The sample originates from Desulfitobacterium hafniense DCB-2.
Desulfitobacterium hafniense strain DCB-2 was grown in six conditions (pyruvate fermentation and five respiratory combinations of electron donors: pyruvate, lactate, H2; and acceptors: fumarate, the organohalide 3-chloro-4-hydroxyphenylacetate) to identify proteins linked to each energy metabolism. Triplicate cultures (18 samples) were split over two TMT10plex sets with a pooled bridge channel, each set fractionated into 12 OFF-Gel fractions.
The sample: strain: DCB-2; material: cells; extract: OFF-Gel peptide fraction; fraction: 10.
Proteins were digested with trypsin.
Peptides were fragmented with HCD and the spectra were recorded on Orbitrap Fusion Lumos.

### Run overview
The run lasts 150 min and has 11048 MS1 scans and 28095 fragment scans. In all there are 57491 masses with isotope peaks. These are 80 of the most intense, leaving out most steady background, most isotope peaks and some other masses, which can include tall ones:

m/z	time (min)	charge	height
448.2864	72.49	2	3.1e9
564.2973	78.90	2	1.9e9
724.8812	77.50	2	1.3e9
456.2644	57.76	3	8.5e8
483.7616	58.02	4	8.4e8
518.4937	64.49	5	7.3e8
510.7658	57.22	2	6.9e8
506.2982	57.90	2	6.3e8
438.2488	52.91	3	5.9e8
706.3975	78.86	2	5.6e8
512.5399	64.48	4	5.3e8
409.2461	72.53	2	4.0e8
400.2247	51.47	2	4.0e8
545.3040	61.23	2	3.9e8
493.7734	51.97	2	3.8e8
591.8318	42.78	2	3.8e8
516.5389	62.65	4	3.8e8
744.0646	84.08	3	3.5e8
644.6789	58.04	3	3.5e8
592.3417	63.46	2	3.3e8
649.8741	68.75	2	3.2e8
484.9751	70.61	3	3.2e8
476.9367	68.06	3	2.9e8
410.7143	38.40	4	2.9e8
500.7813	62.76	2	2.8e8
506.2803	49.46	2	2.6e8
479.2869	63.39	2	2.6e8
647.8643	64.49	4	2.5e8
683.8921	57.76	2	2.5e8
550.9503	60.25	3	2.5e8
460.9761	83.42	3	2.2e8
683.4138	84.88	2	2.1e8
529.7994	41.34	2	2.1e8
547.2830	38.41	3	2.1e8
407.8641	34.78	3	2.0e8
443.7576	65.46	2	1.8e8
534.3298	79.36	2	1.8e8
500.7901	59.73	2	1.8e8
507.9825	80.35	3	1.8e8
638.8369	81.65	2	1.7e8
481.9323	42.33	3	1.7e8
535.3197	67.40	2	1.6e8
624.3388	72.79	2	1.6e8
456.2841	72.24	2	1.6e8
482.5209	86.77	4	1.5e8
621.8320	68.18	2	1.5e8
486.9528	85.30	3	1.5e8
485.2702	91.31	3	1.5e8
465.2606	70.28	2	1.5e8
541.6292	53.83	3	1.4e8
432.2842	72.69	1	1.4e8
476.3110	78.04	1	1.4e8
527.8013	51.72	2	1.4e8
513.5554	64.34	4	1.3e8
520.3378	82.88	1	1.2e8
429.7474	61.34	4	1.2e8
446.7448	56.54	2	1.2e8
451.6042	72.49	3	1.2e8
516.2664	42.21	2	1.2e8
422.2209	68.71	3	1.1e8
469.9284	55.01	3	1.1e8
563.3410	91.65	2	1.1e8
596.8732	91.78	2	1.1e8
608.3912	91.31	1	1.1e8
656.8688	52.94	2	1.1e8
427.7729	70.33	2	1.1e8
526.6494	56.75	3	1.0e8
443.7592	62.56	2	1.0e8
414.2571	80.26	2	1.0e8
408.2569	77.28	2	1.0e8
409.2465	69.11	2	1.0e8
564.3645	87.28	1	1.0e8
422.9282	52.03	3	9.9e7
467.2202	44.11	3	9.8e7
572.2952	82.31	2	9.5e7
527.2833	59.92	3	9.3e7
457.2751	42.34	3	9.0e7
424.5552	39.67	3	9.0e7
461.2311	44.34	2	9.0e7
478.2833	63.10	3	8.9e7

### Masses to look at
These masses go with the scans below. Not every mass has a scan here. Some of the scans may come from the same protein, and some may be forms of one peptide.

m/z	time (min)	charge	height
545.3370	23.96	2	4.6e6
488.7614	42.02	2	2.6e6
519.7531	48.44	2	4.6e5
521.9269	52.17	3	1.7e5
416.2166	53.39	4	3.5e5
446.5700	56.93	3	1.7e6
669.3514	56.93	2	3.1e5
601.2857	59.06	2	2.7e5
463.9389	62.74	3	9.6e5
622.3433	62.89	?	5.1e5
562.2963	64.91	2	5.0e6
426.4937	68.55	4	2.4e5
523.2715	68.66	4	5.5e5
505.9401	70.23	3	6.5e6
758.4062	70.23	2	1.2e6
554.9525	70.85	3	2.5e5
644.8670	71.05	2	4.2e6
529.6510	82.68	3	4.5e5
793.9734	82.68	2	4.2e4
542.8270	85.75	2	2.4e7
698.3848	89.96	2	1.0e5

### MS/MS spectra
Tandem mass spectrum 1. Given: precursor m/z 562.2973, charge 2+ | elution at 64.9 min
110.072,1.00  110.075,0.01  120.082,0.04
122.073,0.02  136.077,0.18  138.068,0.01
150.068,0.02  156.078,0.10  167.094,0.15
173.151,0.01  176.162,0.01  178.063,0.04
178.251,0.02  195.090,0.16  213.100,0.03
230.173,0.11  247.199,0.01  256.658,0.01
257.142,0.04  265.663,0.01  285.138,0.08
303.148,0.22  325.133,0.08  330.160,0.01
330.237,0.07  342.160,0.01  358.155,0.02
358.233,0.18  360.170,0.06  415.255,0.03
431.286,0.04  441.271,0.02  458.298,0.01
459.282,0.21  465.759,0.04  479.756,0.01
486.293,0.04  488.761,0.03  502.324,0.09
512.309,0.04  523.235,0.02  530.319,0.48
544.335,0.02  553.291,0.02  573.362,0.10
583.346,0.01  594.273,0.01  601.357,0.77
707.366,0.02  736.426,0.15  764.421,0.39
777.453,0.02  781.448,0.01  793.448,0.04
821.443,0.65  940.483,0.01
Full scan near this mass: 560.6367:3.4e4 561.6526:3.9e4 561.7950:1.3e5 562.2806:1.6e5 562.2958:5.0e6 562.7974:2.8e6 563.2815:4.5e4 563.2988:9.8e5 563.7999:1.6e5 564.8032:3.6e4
Peak labels: 110.072 [imm H], 120.082 [imm F], 136.077 [imm Y], 167.094 [internal GH-CO], 195.090 [internal GH], 230.173 [whole tag], 285.138 [y2-H2O], 303.148 [y2], 330.237 [a1], 342.160 [y3-H2O], 358.155 [internal YGH], 358.233 [b1], 360.170 [y3], 431.286 [a2], 441.271 [b2-H2O], 459.282 [b2], 479.756 [b7 2+], 502.324 [a3], 512.309 [b3-H2O], 523.235 [y4], 530.319 [b3], 553.291 [prec-H2O 2+], 573.362 [a4], 583.346 [b4-H2O], 594.273 [y5], 601.357 [b4], 736.426 [a5], 764.421 [b5], 793.448 [a6], 821.443 [b6]
Candidates:
  [TMT6plex]-QTAAYGHF	99%
From: S-adenosylmethionine synthase (metK, B8FSB9)

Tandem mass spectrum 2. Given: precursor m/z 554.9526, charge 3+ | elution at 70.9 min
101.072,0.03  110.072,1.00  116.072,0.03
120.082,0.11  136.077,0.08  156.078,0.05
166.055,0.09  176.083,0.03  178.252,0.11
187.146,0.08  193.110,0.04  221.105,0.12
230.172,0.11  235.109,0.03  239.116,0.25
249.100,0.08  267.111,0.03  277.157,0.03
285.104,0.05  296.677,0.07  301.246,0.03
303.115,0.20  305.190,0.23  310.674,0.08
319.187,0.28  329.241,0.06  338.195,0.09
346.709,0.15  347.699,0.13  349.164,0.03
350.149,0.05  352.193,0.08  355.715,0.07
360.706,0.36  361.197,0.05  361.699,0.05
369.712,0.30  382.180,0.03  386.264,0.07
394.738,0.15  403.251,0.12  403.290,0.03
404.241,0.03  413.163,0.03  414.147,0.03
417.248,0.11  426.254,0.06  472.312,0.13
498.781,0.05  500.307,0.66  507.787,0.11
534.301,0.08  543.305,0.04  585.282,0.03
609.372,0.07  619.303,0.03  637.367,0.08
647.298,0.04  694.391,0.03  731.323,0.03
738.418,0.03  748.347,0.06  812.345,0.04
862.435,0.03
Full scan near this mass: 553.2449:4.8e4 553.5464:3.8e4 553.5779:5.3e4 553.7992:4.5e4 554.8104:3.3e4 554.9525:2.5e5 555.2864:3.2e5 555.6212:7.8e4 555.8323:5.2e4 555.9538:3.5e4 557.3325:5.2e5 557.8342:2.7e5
Peak labels: 101.072 [imm Q], 110.072 [imm H], 120.082 [imm F], 136.077 [imm Y], 166.055 [y1], 230.172 [whole tag], 235.109 [internal YA], 239.116 [y2-CH4SO], 277.157 [internal IY], 285.104 [y2-H2O], 301.246 [a1], 303.115 [y2], 310.674 [b4-NH3 2+], 319.187 [b4 2+], 329.241 [b1], 360.706 [b5-H2O 2+], 361.197 [b5-NH3 2+], 369.712 [b5 2+], 382.180 [internal YAF], 386.264 [b2], 413.163 [y3-H2O], 414.147 [y3-NH3], 417.248 [b6-H2O 2+], 426.254 [b6 2+], 472.312 [a3], 498.781 [b7-H2O 2+], 500.307 [b3], 507.787 [b7 2+], 534.301 [b8-H2O 2+], 543.305 [b8 2+], 585.282 [y5-CH4SO], 609.372 [a4], 637.367 [b4], 738.418 [b5], 748.347 [y6-CH4SO], 812.345 [y6]
Candidates:
  [TMT6plex]-VGNHTIYAFQHM[Oxidation]	95%
From: Prokaryotic membrane lipoprotein lipid attachment site profile (Dhaf_0273, B8G0S2)

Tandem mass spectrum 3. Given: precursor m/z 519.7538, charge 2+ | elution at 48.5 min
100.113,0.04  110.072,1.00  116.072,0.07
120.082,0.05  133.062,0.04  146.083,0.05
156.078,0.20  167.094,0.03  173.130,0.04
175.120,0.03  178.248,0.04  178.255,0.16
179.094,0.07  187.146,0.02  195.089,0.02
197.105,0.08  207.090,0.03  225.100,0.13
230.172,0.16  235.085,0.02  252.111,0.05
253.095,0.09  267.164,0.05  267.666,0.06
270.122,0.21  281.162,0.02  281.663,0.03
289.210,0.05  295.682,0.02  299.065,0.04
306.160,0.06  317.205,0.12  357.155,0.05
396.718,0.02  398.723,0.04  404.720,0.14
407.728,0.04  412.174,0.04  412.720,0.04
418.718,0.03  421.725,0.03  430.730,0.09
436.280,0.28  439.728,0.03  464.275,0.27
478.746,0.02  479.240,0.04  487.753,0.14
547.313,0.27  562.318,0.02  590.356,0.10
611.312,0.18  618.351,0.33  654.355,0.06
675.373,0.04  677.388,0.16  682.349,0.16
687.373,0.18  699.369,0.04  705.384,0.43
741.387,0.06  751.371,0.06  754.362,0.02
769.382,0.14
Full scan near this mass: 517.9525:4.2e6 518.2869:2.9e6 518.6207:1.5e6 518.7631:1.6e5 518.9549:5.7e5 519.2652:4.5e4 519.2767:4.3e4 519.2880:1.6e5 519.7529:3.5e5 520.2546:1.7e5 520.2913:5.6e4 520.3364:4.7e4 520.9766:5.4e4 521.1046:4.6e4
Peak labels: 110.072 [imm H], 120.082 [imm F], 133.062 [y1], 197.105 [internal SH-CO], 207.090 [internal SH-H2O], 225.100 [internal SH], 230.172 [whole tag], 252.111 [y2-H2O], 253.095 [y2-NH3], 270.122 [y2], 289.210 [a1], 317.205 [b1], 357.155 [y3], 436.280 [a2], 464.275 [b2], 487.753 [prec-CH4SO 2+], 547.313 [b3-CH4SO], 611.312 [b3], 618.351 [b4-CH4SO], 654.355 [a4], 682.349 [b4], 705.384 [b5-CH4SO], 741.387 [a5], 751.371 [b5-H2O], 769.382 [b5]
Candidates:
  [TMT6plex]-SFM[Oxidation]ASHN	99%
From: protein-glutamate O-methyltransferase (Dhaf_4203, B8FTW8)

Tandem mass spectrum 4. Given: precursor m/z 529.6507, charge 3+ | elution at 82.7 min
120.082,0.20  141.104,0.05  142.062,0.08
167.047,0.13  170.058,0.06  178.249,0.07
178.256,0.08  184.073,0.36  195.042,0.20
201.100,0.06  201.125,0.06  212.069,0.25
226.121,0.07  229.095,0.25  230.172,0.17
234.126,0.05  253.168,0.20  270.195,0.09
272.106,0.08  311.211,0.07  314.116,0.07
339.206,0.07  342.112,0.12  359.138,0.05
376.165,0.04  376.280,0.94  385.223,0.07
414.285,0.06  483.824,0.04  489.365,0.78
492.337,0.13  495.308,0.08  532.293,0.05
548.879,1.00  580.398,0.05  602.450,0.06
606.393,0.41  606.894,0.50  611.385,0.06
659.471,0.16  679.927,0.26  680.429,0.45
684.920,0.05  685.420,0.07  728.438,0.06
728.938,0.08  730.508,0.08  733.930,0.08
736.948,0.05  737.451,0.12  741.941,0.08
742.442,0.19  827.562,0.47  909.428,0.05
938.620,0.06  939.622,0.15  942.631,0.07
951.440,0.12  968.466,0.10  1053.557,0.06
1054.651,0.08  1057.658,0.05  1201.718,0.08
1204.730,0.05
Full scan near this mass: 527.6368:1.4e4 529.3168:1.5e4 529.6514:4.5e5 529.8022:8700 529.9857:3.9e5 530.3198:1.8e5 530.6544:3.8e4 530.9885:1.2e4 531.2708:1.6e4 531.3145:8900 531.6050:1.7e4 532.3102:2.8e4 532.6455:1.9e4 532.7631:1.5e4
Peak labels: 120.082 [imm F], 201.100 [a2], 212.069 [b2-NH3], 226.121 [internal PAG], 229.095 [b2], 230.172 [whole tag], 270.195 [internal LR], 339.206 [internal PAGI], 359.138 [b3-NH3], 376.165 [b3], 376.280 [y1], 385.223 [internal DLR], 414.285 [y6 2+], 483.824 [y7-NH3 2+], 489.365 [y2], 492.337 [y7 2+], 532.293 [internal FDLR], 548.879 [y8 2+], 602.450 [y3], 606.393 [y9 2+], 606.894 [y9 2+ 13C], 659.471 [y4], 679.927 [y10 2+], 728.438 [y11-NH3 2+], 728.938 [y11-NH3 2+ 13C], 730.508 [y5], 736.948 [y11 2+], 827.562 [y6], 968.466 [b9-NH3]
Candidates:
  NNFDLRPAGIIK[TMT6plex]	99%
From: S-adenosylmethionine synthase (metK, B8FSB9)

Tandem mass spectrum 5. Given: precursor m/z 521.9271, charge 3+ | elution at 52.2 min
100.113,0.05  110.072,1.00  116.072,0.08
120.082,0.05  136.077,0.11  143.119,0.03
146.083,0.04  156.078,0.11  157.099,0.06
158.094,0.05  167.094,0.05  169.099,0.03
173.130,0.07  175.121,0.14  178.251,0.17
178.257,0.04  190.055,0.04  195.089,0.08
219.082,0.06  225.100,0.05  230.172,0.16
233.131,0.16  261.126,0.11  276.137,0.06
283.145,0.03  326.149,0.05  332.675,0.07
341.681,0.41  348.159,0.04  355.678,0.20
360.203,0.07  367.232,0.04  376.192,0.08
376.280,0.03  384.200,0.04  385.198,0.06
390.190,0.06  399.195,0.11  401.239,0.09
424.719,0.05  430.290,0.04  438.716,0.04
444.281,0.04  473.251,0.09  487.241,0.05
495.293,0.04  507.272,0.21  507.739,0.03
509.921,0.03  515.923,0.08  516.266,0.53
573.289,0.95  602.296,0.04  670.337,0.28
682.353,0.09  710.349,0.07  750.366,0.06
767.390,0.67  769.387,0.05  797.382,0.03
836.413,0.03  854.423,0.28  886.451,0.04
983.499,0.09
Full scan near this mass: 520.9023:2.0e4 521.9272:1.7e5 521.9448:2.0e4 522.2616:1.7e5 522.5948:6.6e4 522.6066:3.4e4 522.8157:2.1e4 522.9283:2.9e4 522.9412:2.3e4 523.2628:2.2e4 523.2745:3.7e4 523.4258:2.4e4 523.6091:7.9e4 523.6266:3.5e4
Peak labels: 110.072 [imm H], 120.082 [imm F], 136.077 [imm Y], 158.094 [y1-NH3], 167.094 [internal GH-CO], 175.121 [y1], 195.089 [internal GH], 225.100 [internal HS], 230.172 [whole tag], 233.131 [internal PY-CO], 261.126 [internal PY], 276.137 [internal FQ], 348.159 [internal SPY], 355.678 [b5 2+], 360.203 [y3], 384.200 [y6 2+], 390.190 [b6-H2O 2+], 399.195 [b6 2+], 401.239 [b2], 438.716 [b7-H2O 2+], 487.241 [y8-H2O 2+], 507.272 [y4], 515.923 [prec-H2O 3+], 516.266 [b3], 573.289 [b4], 670.337 [y5], 682.353 [a5], 710.349 [b5], 750.366 [y6-NH3], 767.390 [y6], 769.387 [a6], 797.382 [b6], 836.413 [y7-H2O], 854.423 [y7]
Candidates:
  [TMT6plex]-GNN[Deamidated]GHSPYFQGR	98%
From: Beta-lactamase (Dhaf_2881, B8FXI5)

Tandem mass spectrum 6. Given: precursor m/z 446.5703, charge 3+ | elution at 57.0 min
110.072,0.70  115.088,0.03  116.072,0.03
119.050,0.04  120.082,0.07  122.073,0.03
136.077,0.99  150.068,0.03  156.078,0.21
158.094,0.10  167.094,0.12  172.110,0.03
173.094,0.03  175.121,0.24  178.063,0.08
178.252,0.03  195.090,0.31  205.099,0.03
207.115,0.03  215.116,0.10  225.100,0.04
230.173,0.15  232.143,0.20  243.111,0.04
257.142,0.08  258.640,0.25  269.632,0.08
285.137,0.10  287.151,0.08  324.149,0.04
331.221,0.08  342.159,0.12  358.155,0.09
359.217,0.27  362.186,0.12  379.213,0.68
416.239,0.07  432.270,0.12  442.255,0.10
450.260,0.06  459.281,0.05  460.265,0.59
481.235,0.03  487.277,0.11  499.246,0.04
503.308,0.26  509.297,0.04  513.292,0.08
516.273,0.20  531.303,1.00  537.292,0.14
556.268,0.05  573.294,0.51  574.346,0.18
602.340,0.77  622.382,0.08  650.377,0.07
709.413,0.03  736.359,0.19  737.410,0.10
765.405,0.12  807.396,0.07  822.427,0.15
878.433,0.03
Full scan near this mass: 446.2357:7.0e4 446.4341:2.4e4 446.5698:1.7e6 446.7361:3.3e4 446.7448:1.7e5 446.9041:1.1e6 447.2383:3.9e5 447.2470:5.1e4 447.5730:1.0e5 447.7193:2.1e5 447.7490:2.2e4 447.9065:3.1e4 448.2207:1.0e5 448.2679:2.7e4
Peak labels: 110.072 [imm H], 120.082 [imm F], 136.077 [imm Y], 158.094 [y1-NH3], 167.094 [internal GH-CO], 173.094 [internal TA], 175.121 [y1], 195.090 [internal GH], 205.099 [internal FG], 215.116 [y2-NH3], 230.173 [whole tag], 232.143 [y2], 257.142 [internal HF-CO], 258.640 [y4 2+], 285.137 [internal HF], 287.151 [y5 2+], 331.221 [a1], 342.159 [internal GHF], 358.155 [internal YGH], 359.217 [b1], 362.186 [y3-NH3], 379.213 [y3], 432.270 [a2], 442.255 [b2-H2O], 460.265 [b2], 481.235 [y9-H2O 2+], 499.246 [y4-NH3], 503.308 [a3], 513.292 [b3-H2O], 516.273 [y4], 531.303 [b3], 556.268 [y5-NH3], 573.294 [y5], 574.346 [a4], 602.340 [b4], 736.359 [y6], 737.410 [a5], 765.405 [b5], 807.396 [y7], 822.427 [b6], 878.433 [y8]
Candidates:
  [TMT6plex]-Q[Deamidated]TAAYGHFGR	99%
From: S-adenosylmethionine synthase (metK, B8FSB9)

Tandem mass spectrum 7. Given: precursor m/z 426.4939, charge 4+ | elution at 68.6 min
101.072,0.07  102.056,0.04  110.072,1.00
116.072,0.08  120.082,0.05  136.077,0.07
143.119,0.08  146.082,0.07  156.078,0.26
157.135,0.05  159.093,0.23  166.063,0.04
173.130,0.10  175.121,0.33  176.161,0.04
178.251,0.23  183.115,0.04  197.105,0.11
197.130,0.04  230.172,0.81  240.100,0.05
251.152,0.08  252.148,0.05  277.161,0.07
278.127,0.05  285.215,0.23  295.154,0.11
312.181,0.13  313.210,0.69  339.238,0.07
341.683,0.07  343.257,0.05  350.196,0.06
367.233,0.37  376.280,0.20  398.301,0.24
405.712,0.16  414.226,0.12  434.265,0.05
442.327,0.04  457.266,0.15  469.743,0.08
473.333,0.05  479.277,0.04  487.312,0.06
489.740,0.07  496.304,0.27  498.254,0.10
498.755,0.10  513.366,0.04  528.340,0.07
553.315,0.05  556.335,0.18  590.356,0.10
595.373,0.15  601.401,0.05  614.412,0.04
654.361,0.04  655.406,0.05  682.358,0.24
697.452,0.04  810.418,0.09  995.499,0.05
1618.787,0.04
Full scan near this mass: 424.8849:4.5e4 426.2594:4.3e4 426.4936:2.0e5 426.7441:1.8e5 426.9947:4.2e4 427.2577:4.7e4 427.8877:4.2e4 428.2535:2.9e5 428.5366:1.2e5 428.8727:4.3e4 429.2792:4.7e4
Peak labels: 101.072 [imm Q], 102.056 [imm E], 110.072 [imm H], 159.093 [imm W], 175.121 [y1], 230.172 [whole tag], 251.152 [internal LH], 277.161 [b2 2+], 295.154 [y2-NH3], 312.181 [y2], 339.238 [a1], 341.683 [b3 2+], 367.233 [b1], 405.712 [b4 2+], 469.743 [b5 2+], 479.277 [y4-NH3], 489.740 [b6-NH3 2+], 496.304 [y4], 498.254 [b6 2+], 498.755 [b6 2+ 13C], 553.315 [b2], 595.373 [y5], 654.361 [a3], 682.358 [b3], 810.418 [b4], 995.499 [b6]
Candidates:
  [TMT6plex]-HWEQQGIVALHR	99%
From: Transcriptional regulator, Crp/Fnr family (Dhaf_0880, B8FX57)

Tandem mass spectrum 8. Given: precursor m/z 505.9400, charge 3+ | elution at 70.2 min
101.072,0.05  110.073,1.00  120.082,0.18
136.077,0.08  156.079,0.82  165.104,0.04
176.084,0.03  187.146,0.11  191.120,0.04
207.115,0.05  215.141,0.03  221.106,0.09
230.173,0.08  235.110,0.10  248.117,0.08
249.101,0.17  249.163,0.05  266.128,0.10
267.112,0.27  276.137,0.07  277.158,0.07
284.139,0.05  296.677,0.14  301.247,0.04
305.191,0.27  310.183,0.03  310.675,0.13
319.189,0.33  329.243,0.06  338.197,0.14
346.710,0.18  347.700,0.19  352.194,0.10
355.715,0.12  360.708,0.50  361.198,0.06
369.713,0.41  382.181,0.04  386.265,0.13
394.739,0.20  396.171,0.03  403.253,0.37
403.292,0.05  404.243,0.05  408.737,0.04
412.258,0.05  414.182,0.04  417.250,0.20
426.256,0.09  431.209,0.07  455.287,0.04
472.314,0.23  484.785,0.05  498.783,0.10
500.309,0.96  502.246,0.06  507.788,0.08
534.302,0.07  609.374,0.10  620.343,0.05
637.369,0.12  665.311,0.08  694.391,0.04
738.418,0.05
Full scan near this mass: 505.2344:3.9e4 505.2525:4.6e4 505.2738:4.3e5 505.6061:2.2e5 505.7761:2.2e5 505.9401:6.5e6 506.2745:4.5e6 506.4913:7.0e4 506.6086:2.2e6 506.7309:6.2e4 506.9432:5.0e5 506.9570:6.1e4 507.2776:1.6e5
Relative to scan 2, this peptide measures about 147.04 Da lighter. Recurring here: scan 2's b2, b3, b4, b4 2+, b5, b5 2+, b6 2+ and b7 2+. Moved by the same mass: scan 2's y2 to 156.079 (y1 here), y6 to 665.311 (y5 here).
Peak labels: 101.072 [imm Q], 110.073 [imm H], 120.082 [imm F], 136.077 [imm Y], 156.079 [y1], 187.146 [internal TI-CO], 207.115 [internal YA-CO], 215.141 [internal TI], 230.173 [whole tag], 235.110 [internal YA], 249.163 [internal IY-CO], 266.128 [y2-H2O], 267.112 [y2-NH3], 276.137 [internal FQ], 277.158 [internal IY], 284.139 [y2], 301.247 [a1], 310.183 [b4-H2O 2+], 310.675 [b4-NH3 2+], 319.189 [b4 2+], 329.243 [b1], 360.708 [b5-H2O 2+], 361.198 [b5-NH3 2+], 369.713 [b5 2+], 382.181 [internal YAF], 386.265 [b2], 414.182 [y3-NH3], 417.250 [b6-H2O 2+], 426.256 [b6 2+], 431.209 [y3], 472.314 [a3], 498.783 [b7-H2O 2+], 500.309 [b3], 502.246 [y4], 507.788 [b7 2+], 534.302 [b8-H2O 2+], 609.374 [a4], 620.343 [b4-NH3], 637.369 [b4], 665.311 [y5], 738.418 [b5]
Candidates:
  [TMT6plex]-VGNHTIYAFQH	99%
From: Prokaryotic membrane lipoprotein lipid attachment site profile (Dhaf_0273, B8G0S2)

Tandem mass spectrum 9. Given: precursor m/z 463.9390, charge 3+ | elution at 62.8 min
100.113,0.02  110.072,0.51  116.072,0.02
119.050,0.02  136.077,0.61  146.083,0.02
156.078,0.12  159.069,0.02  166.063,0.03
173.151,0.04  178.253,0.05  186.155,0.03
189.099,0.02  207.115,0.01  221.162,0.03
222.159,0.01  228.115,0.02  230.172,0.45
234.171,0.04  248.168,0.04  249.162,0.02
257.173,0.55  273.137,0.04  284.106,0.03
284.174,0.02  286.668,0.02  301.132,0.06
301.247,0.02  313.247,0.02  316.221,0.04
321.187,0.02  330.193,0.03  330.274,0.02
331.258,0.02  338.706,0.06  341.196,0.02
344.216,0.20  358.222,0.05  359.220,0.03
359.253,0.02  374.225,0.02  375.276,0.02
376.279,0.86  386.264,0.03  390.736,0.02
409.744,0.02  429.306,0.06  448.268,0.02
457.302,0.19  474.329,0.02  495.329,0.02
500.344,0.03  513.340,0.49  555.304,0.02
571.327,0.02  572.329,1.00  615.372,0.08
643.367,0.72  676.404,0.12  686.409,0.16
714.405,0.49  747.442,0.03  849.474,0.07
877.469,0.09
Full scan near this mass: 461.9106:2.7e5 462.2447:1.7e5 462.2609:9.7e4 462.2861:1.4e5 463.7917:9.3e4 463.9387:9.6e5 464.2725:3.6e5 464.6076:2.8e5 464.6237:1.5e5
Peak labels: 110.072 [imm H], 136.077 [imm Y], 230.172 [whole tag], 257.173 [y2 2+], 273.137 [internal YH-CO], 301.132 [internal YH], 316.221 [a1], 330.193 [y3-NH3 2+], 338.706 [y3 2+], 344.216 [b1], 359.253 [y1-NH3], 374.225 [y4 2+], 376.279 [y1], 409.744 [y5 2+], 429.306 [a2], 457.302 [b2], 495.329 [y2-H2O], 513.340 [y2], 555.304 [b3-NH3], 572.329 [b3], 615.372 [a4], 643.367 [b4], 676.404 [y3], 686.409 [a5], 714.405 [b5], 747.442 [y4], 849.474 [a6], 877.469 [b6]
Candidates:
  [TMT6plex]-NLDAAYHK[TMT6plex]	99%
From: Protein export cytoplasm protein SecA ATPase RNA helicase (Dhaf_0510, B8FU28)

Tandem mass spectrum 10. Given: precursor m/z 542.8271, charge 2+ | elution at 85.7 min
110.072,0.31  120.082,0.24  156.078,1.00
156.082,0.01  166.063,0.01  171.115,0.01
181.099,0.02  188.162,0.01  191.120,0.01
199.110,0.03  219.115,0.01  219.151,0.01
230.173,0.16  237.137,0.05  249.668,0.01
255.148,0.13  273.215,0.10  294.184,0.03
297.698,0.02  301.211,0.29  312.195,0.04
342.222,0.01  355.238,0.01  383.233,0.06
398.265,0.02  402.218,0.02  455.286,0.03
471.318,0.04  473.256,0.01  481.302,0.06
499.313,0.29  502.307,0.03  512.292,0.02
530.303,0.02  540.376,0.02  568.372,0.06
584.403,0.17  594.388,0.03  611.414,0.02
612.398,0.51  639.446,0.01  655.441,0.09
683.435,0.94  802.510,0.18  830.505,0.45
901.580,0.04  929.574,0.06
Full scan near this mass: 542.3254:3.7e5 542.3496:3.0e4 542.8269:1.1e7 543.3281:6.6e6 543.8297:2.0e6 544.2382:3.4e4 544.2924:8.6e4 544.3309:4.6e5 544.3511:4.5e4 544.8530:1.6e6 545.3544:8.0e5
Peak labels: 110.072 [imm H], 120.082 [imm F], 156.078 [y1], 171.115 [internal PT-CO], 181.099 [internal PT-H2O], 191.120 [internal AF-CO], 199.110 [internal PT], 219.115 [internal AF], 230.173 [whole tag], 237.137 [y2-H2O], 255.148 [y2], 273.215 [a1], 294.184 [internal PTI-H2O], 301.211 [b1], 312.195 [internal PTI], 383.233 [internal PTIA], 398.265 [b2], 402.218 [y3], 471.318 [a3], 473.256 [y4], 481.302 [b3-H2O], 499.313 [b3], 530.303 [internal PTIAF], 584.403 [a4], 594.388 [b4-H2O], 612.398 [b4], 655.441 [a5], 683.435 [b5], 802.510 [a6], 830.505 [b6], 901.580 [a7], 929.574 [b7]
Candidates:
  [TMT6plex]-APTIAFVH	99%
From: Prokaryotic membrane lipoprotein lipid attachment site profile (Dhaf_0273, B8G0S2)

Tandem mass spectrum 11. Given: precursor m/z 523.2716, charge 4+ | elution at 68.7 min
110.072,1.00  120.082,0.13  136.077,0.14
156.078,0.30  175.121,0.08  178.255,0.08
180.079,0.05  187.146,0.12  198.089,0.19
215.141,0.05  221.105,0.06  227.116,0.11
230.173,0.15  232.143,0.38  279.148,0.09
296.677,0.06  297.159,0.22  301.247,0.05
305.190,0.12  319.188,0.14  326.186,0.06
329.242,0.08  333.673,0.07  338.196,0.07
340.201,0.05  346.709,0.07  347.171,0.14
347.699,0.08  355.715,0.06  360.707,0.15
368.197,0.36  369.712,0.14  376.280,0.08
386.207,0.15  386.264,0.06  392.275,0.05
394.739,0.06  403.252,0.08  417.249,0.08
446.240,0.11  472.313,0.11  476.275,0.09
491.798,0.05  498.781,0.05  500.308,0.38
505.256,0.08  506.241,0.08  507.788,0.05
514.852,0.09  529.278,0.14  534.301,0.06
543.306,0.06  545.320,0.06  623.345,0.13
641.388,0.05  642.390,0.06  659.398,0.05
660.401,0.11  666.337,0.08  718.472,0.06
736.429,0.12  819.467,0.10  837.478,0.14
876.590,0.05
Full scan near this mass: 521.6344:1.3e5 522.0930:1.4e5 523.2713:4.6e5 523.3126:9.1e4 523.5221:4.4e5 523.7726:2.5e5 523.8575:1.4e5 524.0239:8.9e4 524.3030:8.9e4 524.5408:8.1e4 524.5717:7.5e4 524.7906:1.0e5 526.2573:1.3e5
Relative to scan 2, the neutral mass is about 427.22 Da heavier. Recurring here: that scan's b1, b2, b3, b4 2+, b5 2+, b7 2+ and b8 2+.
Peak labels: 110.072 [imm H], 120.082 [imm F], 136.077 [imm Y], 175.121 [y1], 187.146 [internal TI-CO], 215.141 [internal TI], 230.173 [whole tag], 232.143 [y2], 301.247 [a1], 319.188 [b4 2+], 329.242 [b1], 347.171 [y3], 360.707 [b5-H2O 2+], 369.712 [b5 2+], 386.264 [b2], 417.249 [b6-H2O 2+], 446.240 [y4], 472.313 [a3], 498.781 [b7-H2O 2+], 500.308 [b3], 507.788 [b7 2+], 529.278 [y5-CH4SO], 534.301 [b8-H2O 2+], 543.306 [b8 2+], 666.337 [y6-CH4SO]
Candidates:
  [TMT6plex]-VGNHTIYAFQHM[Oxidation]VN[Deamidated]GR	90%
  [TMT6plex]-VGNHTIYAFQH[Oxidation]MVN[Deamidated]GR	10%
From: Prokaryotic membrane lipoprotein lipid attachment site profile (Dhaf_0273, B8G0S2)

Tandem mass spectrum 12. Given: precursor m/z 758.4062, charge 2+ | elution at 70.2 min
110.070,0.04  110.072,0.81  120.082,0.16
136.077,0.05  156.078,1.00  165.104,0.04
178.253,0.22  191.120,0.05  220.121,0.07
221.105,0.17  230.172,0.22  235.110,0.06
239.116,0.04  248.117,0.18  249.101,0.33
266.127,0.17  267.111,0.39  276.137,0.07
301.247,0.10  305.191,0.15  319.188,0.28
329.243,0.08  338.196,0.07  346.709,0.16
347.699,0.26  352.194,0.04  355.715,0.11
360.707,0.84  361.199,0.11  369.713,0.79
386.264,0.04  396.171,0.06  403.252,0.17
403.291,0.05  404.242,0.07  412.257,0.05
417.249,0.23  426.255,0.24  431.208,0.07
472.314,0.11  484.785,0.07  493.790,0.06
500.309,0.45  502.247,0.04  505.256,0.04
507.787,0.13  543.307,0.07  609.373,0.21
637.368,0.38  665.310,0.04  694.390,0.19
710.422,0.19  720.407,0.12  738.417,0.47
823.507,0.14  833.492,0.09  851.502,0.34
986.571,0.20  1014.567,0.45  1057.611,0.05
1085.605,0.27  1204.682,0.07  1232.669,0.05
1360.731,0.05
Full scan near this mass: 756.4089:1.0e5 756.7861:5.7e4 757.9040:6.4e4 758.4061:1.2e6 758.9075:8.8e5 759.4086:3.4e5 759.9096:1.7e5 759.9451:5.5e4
Same neutral mass as scan 8, at another charge and at about the same time. The peaks in common include scan 8's b5, b5 2+, b6 2+, b7 2+, y1, y3, y4 and y5.
Peak labels: 110.072 [imm H], 120.082 [imm F], 136.077 [imm Y], 156.078 [y1], 221.105 [internal HT-H2O], 230.172 [whole tag], 235.110 [internal YA], 239.116 [internal HT], 266.127 [y2-H2O], 267.111 [y2-NH3], 276.137 [internal FQ], 301.247 [a1], 329.243 [b1], 360.707 [b5-H2O 2+], 361.199 [b5-NH3 2+], 369.713 [b5 2+], 386.264 [b2], 417.249 [b6-H2O 2+], 426.255 [b6 2+], 431.208 [y3], 472.314 [a3], 500.309 [b3], 502.247 [y4], 507.787 [b7 2+], 543.307 [b8 2+], 609.373 [a4], 637.368 [b4], 665.310 [y5], 710.422 [a5], 720.407 [b5-H2O], 738.417 [b5], 823.507 [a6], 833.492 [b6-H2O], 851.502 [b6], 986.571 [a7], 1014.567 [b7], 1057.611 [a8], 1085.605 [b8], 1204.682 [a9], 1232.669 [b9], 1360.731 [b10]
Candidates:
  [TMT6plex]-VGNHTIYAFQH	99%
From: Prokaryotic membrane lipoprotein lipid attachment site profile (Dhaf_0273, B8G0S2)

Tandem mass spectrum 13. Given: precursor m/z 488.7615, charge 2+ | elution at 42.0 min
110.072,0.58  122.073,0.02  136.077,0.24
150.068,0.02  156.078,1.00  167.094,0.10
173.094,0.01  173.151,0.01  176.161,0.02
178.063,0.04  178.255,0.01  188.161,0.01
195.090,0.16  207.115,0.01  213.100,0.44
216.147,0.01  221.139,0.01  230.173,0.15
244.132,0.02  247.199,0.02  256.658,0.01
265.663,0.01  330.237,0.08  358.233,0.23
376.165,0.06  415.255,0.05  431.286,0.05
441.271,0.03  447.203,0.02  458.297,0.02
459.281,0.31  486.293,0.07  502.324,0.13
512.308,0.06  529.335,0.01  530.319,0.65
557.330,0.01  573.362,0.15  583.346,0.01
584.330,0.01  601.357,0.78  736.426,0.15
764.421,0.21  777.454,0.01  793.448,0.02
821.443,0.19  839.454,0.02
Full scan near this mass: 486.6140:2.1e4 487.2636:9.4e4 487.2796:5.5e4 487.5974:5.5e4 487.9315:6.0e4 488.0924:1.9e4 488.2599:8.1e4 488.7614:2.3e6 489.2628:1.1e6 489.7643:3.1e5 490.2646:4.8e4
Against scan 1, the neutral mass is about 147.07 Da lighter. The peaks in common include scan 1's b1, b2, b3, b4, b5 and b6. Moved by the same mass: scan 1's y2 to 156.078 (y1 here), y3 to 213.100 (y2 here), y4 to 376.165 (y3 here), y5 to 447.203 (y4 here).
Peak labels: 110.072 [imm H], 136.077 [imm Y], 156.078 [y1], 173.094 [internal TA], 195.090 [y2-H2O], 213.100 [y2], 230.173 [whole tag], 244.132 [internal TAA], 330.237 [a1], 358.233 [b1], 376.165 [y3], 431.286 [a2], 441.271 [b2-H2O], 447.203 [y4], 459.281 [b2], 502.324 [a3], 512.308 [b3-H2O], 530.319 [b3], 573.362 [a4], 583.346 [b4-H2O], 584.330 [b4-NH3], 601.357 [b4], 736.426 [a5], 764.421 [b5], 793.448 [a6], 821.443 [b6]
Candidates:
  [TMT6plex]-QTAAYGH	99%
From: S-adenosylmethionine synthase (metK, B8FSB9)

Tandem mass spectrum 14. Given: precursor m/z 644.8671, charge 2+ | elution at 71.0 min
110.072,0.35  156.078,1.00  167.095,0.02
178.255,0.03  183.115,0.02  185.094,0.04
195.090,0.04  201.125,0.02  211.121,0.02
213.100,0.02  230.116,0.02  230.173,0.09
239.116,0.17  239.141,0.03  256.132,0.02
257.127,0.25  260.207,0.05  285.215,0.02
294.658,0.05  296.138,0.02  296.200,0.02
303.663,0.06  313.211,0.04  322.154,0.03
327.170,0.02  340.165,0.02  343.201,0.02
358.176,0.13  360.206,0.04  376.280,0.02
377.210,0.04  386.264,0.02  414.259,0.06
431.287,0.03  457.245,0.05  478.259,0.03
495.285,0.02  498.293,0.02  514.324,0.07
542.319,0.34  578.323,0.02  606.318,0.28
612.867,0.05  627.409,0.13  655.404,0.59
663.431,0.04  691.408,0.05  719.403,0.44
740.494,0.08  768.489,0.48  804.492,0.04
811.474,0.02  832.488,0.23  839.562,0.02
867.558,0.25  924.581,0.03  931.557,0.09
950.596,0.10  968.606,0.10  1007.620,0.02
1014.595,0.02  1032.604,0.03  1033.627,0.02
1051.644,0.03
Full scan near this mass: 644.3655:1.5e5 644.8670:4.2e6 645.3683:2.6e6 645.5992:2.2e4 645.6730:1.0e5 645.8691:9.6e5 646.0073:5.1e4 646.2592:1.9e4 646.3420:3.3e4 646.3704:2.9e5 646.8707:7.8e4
Peak labels: 110.072 [imm H], 156.078 [y1], 183.115 [internal VT-H2O], 201.125 [internal VT], 230.116 [internal TQ], 230.173 [whole tag], 239.116 [y2-H2O], 257.127 [y2], 340.165 [y3-H2O], 343.201 [internal TQL], 358.176 [y3], 377.210 [b1], 414.259 [b2-CH4SO], 457.245 [y4], 478.259 [b2], 542.319 [b3-CH4SO], 578.323 [a3], 606.318 [b3], 612.867 [prec-CH4SO 2+], 655.404 [b4-CH4SO], 691.408 [a4], 719.403 [b4], 768.489 [b5-CH4SO], 804.492 [a5], 811.474 [y7], 832.488 [b5], 867.558 [b6-CH4SO], 931.557 [b6], 968.606 [b7-CH4SO], 1014.595 [b7-H2O], 1032.604 [b7]
Candidates:
  [TMT6plex]-M[Oxidation]TQLIVTTH	99%
From: SMC domain protein (Dhaf_0103, B8FY67)

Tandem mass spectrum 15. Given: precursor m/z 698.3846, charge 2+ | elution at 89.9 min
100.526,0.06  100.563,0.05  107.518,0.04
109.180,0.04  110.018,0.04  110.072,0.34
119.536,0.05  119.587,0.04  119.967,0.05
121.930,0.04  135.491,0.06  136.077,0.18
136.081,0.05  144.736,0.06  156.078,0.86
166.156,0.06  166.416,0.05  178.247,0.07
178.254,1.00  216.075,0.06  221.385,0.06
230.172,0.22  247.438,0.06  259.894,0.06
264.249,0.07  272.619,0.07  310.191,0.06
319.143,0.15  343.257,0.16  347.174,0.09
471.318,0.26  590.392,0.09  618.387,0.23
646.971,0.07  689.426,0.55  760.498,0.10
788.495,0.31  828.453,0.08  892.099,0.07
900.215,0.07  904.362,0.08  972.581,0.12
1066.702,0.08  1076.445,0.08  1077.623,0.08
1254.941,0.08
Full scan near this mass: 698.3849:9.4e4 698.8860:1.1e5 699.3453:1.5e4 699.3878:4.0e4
Peak labels: 110.072 [imm H], 136.077 [imm Y], 156.078 [y1], 230.172 [whole tag], 319.143 [y2], 343.257 [b1], 347.174 [internal QFA], 471.318 [b2], 590.392 [a3], 618.387 [b3], 689.426 [b4], 760.498 [a5], 788.495 [b5], 972.581 [b7-H2O], 1077.623 [b8]
Candidates:
  [TMT6plex]-LQFAVTTSYH	99%
From: Cytochrome bd ubiquinol oxidase subunit I (Dhaf_1310, B8G248)

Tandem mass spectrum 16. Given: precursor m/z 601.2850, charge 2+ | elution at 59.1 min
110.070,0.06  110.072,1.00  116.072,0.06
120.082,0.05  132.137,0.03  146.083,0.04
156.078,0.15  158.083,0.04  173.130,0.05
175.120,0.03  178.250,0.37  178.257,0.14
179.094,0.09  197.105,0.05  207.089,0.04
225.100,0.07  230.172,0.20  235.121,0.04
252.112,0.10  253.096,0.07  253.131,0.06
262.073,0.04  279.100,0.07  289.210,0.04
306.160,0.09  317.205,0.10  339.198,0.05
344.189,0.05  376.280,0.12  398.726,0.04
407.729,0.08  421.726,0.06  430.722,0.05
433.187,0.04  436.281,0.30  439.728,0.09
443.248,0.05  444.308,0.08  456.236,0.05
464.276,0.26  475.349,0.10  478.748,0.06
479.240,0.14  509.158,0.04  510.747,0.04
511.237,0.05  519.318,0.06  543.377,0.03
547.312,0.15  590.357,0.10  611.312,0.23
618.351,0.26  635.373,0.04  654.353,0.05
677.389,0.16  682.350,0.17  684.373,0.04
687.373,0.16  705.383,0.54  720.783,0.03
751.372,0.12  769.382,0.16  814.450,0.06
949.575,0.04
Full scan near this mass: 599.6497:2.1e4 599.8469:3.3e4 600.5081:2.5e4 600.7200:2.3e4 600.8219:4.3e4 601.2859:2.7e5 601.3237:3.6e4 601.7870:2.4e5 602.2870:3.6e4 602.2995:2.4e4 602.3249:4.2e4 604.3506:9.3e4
Against scan 3, the neutral mass is about 163.06 Da heavier. Recurring here: that scan's b1, b2, b3, b4 and b5. Moved by the same mass: scan 3's y2 to 433.187 (y3 here).
Peak labels: 110.072 [imm H], 120.082 [imm F], 230.172 [whole tag], 279.100 [y2-NH3], 289.210 [a1], 317.205 [b1], 433.187 [y3], 436.281 [a2], 464.276 [b2], 510.747 [b7 2+], 547.312 [b3-CH4SO], 611.312 [b3], 618.351 [b4-CH4SO], 654.353 [a4], 682.350 [b4], 705.383 [b5-CH4SO], 751.372 [b5-H2O], 769.382 [b5]
Candidates:
  [TMT6plex]-SFM[Oxidation]ASHNY	99%
From: protein-glutamate O-methyltransferase (Dhaf_4203, B8FTW8)

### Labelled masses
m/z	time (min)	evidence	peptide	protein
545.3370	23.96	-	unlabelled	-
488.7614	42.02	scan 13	[TMT6plex]-QTAAYGH	metK
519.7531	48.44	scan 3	[TMT6plex]-SFM[Oxidation]ASHN	protein-glutamate O-methyltransferase (B8FTW8)
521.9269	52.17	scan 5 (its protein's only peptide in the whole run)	[TMT6plex]-GNN[Deamidated]GHSPYFQGR	Beta-lactamase (B8FXI5) (rests on one peptide)
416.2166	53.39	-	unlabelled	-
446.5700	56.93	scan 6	[TMT6plex]-Q[Deamidated]TAAYGHFGR	metK
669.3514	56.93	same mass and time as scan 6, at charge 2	[TMT6plex]-Q[Deamidated]TAAYGHFGR	metK
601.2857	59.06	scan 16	[TMT6plex]-SFM[Oxidation]ASHNY	protein-glutamate O-methyltransferase (B8FTW8)
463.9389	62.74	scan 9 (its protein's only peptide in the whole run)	[TMT6plex]-NLDAAYHK[TMT6plex]	Protein export cytoplasm protein SecA ATPase RNA helicase (B8FU28) (rests on one peptide)
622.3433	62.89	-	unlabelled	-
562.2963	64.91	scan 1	[TMT6plex]-QTAAYGHF	metK
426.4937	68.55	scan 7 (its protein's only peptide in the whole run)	[TMT6plex]-HWEQQGIVALHR	Transcriptional regulator, Crp/Fnr family (B8FX57) (rests on one peptide)
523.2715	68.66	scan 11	[TMT6plex]-VGNHTIYAFQHM[Oxidation]VN[Deamidated]GR (site uncertain)	Prokaryotic membrane lipoprotein lipid attachment site profile (B8G0S2)
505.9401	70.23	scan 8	[TMT6plex]-VGNHTIYAFQH	Prokaryotic membrane lipoprotein lipid attachment site profile (B8G0S2)
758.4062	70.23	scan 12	[TMT6plex]-VGNHTIYAFQH	Prokaryotic membrane lipoprotein lipid attachment site profile (B8G0S2)
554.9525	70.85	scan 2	[TMT6plex]-VGNHTIYAFQHM[Oxidation]	Prokaryotic membrane lipoprotein lipid attachment site profile (B8G0S2)
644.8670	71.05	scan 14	[TMT6plex]-M[Oxidation]TQLIVTTH	SMC domain protein (B8FY67)
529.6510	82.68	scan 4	NNFDLRPAGIIK[TMT6plex]	metK
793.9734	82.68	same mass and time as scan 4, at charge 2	NNFDLRPAGIIK[TMT6plex]	metK
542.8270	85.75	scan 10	[TMT6plex]-APTIAFVH	Prokaryotic membrane lipoprotein lipid attachment site profile (B8G0S2)
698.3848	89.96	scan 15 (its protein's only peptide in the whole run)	[TMT6plex]-LQFAVTTSYH	Cytochrome bd ubiquinol oxidase subunit I (B8G248) (rests on one peptide)

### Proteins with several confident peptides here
- Scans 1, 4, 6 and 13: 4 peptides of S-adenosylmethionine synthase (metK, B8FSB9). These scans cover residues 343-354 and 365-374 of its 396 residues.
- Scans 2, 8, 10, 11 and 12: 4 peptides of Prokaryotic membrane lipoprotein lipid attachment site profile (Dhaf_0273, B8G0S2). These scans cover residues 69-92 of its 301 residues.
- Scans 3 and 16: 2 peptides of protein-glutamate O-methyltransferase (Dhaf_4203, B8FTW8). These scans cover residues 38-45 of its 264 residues.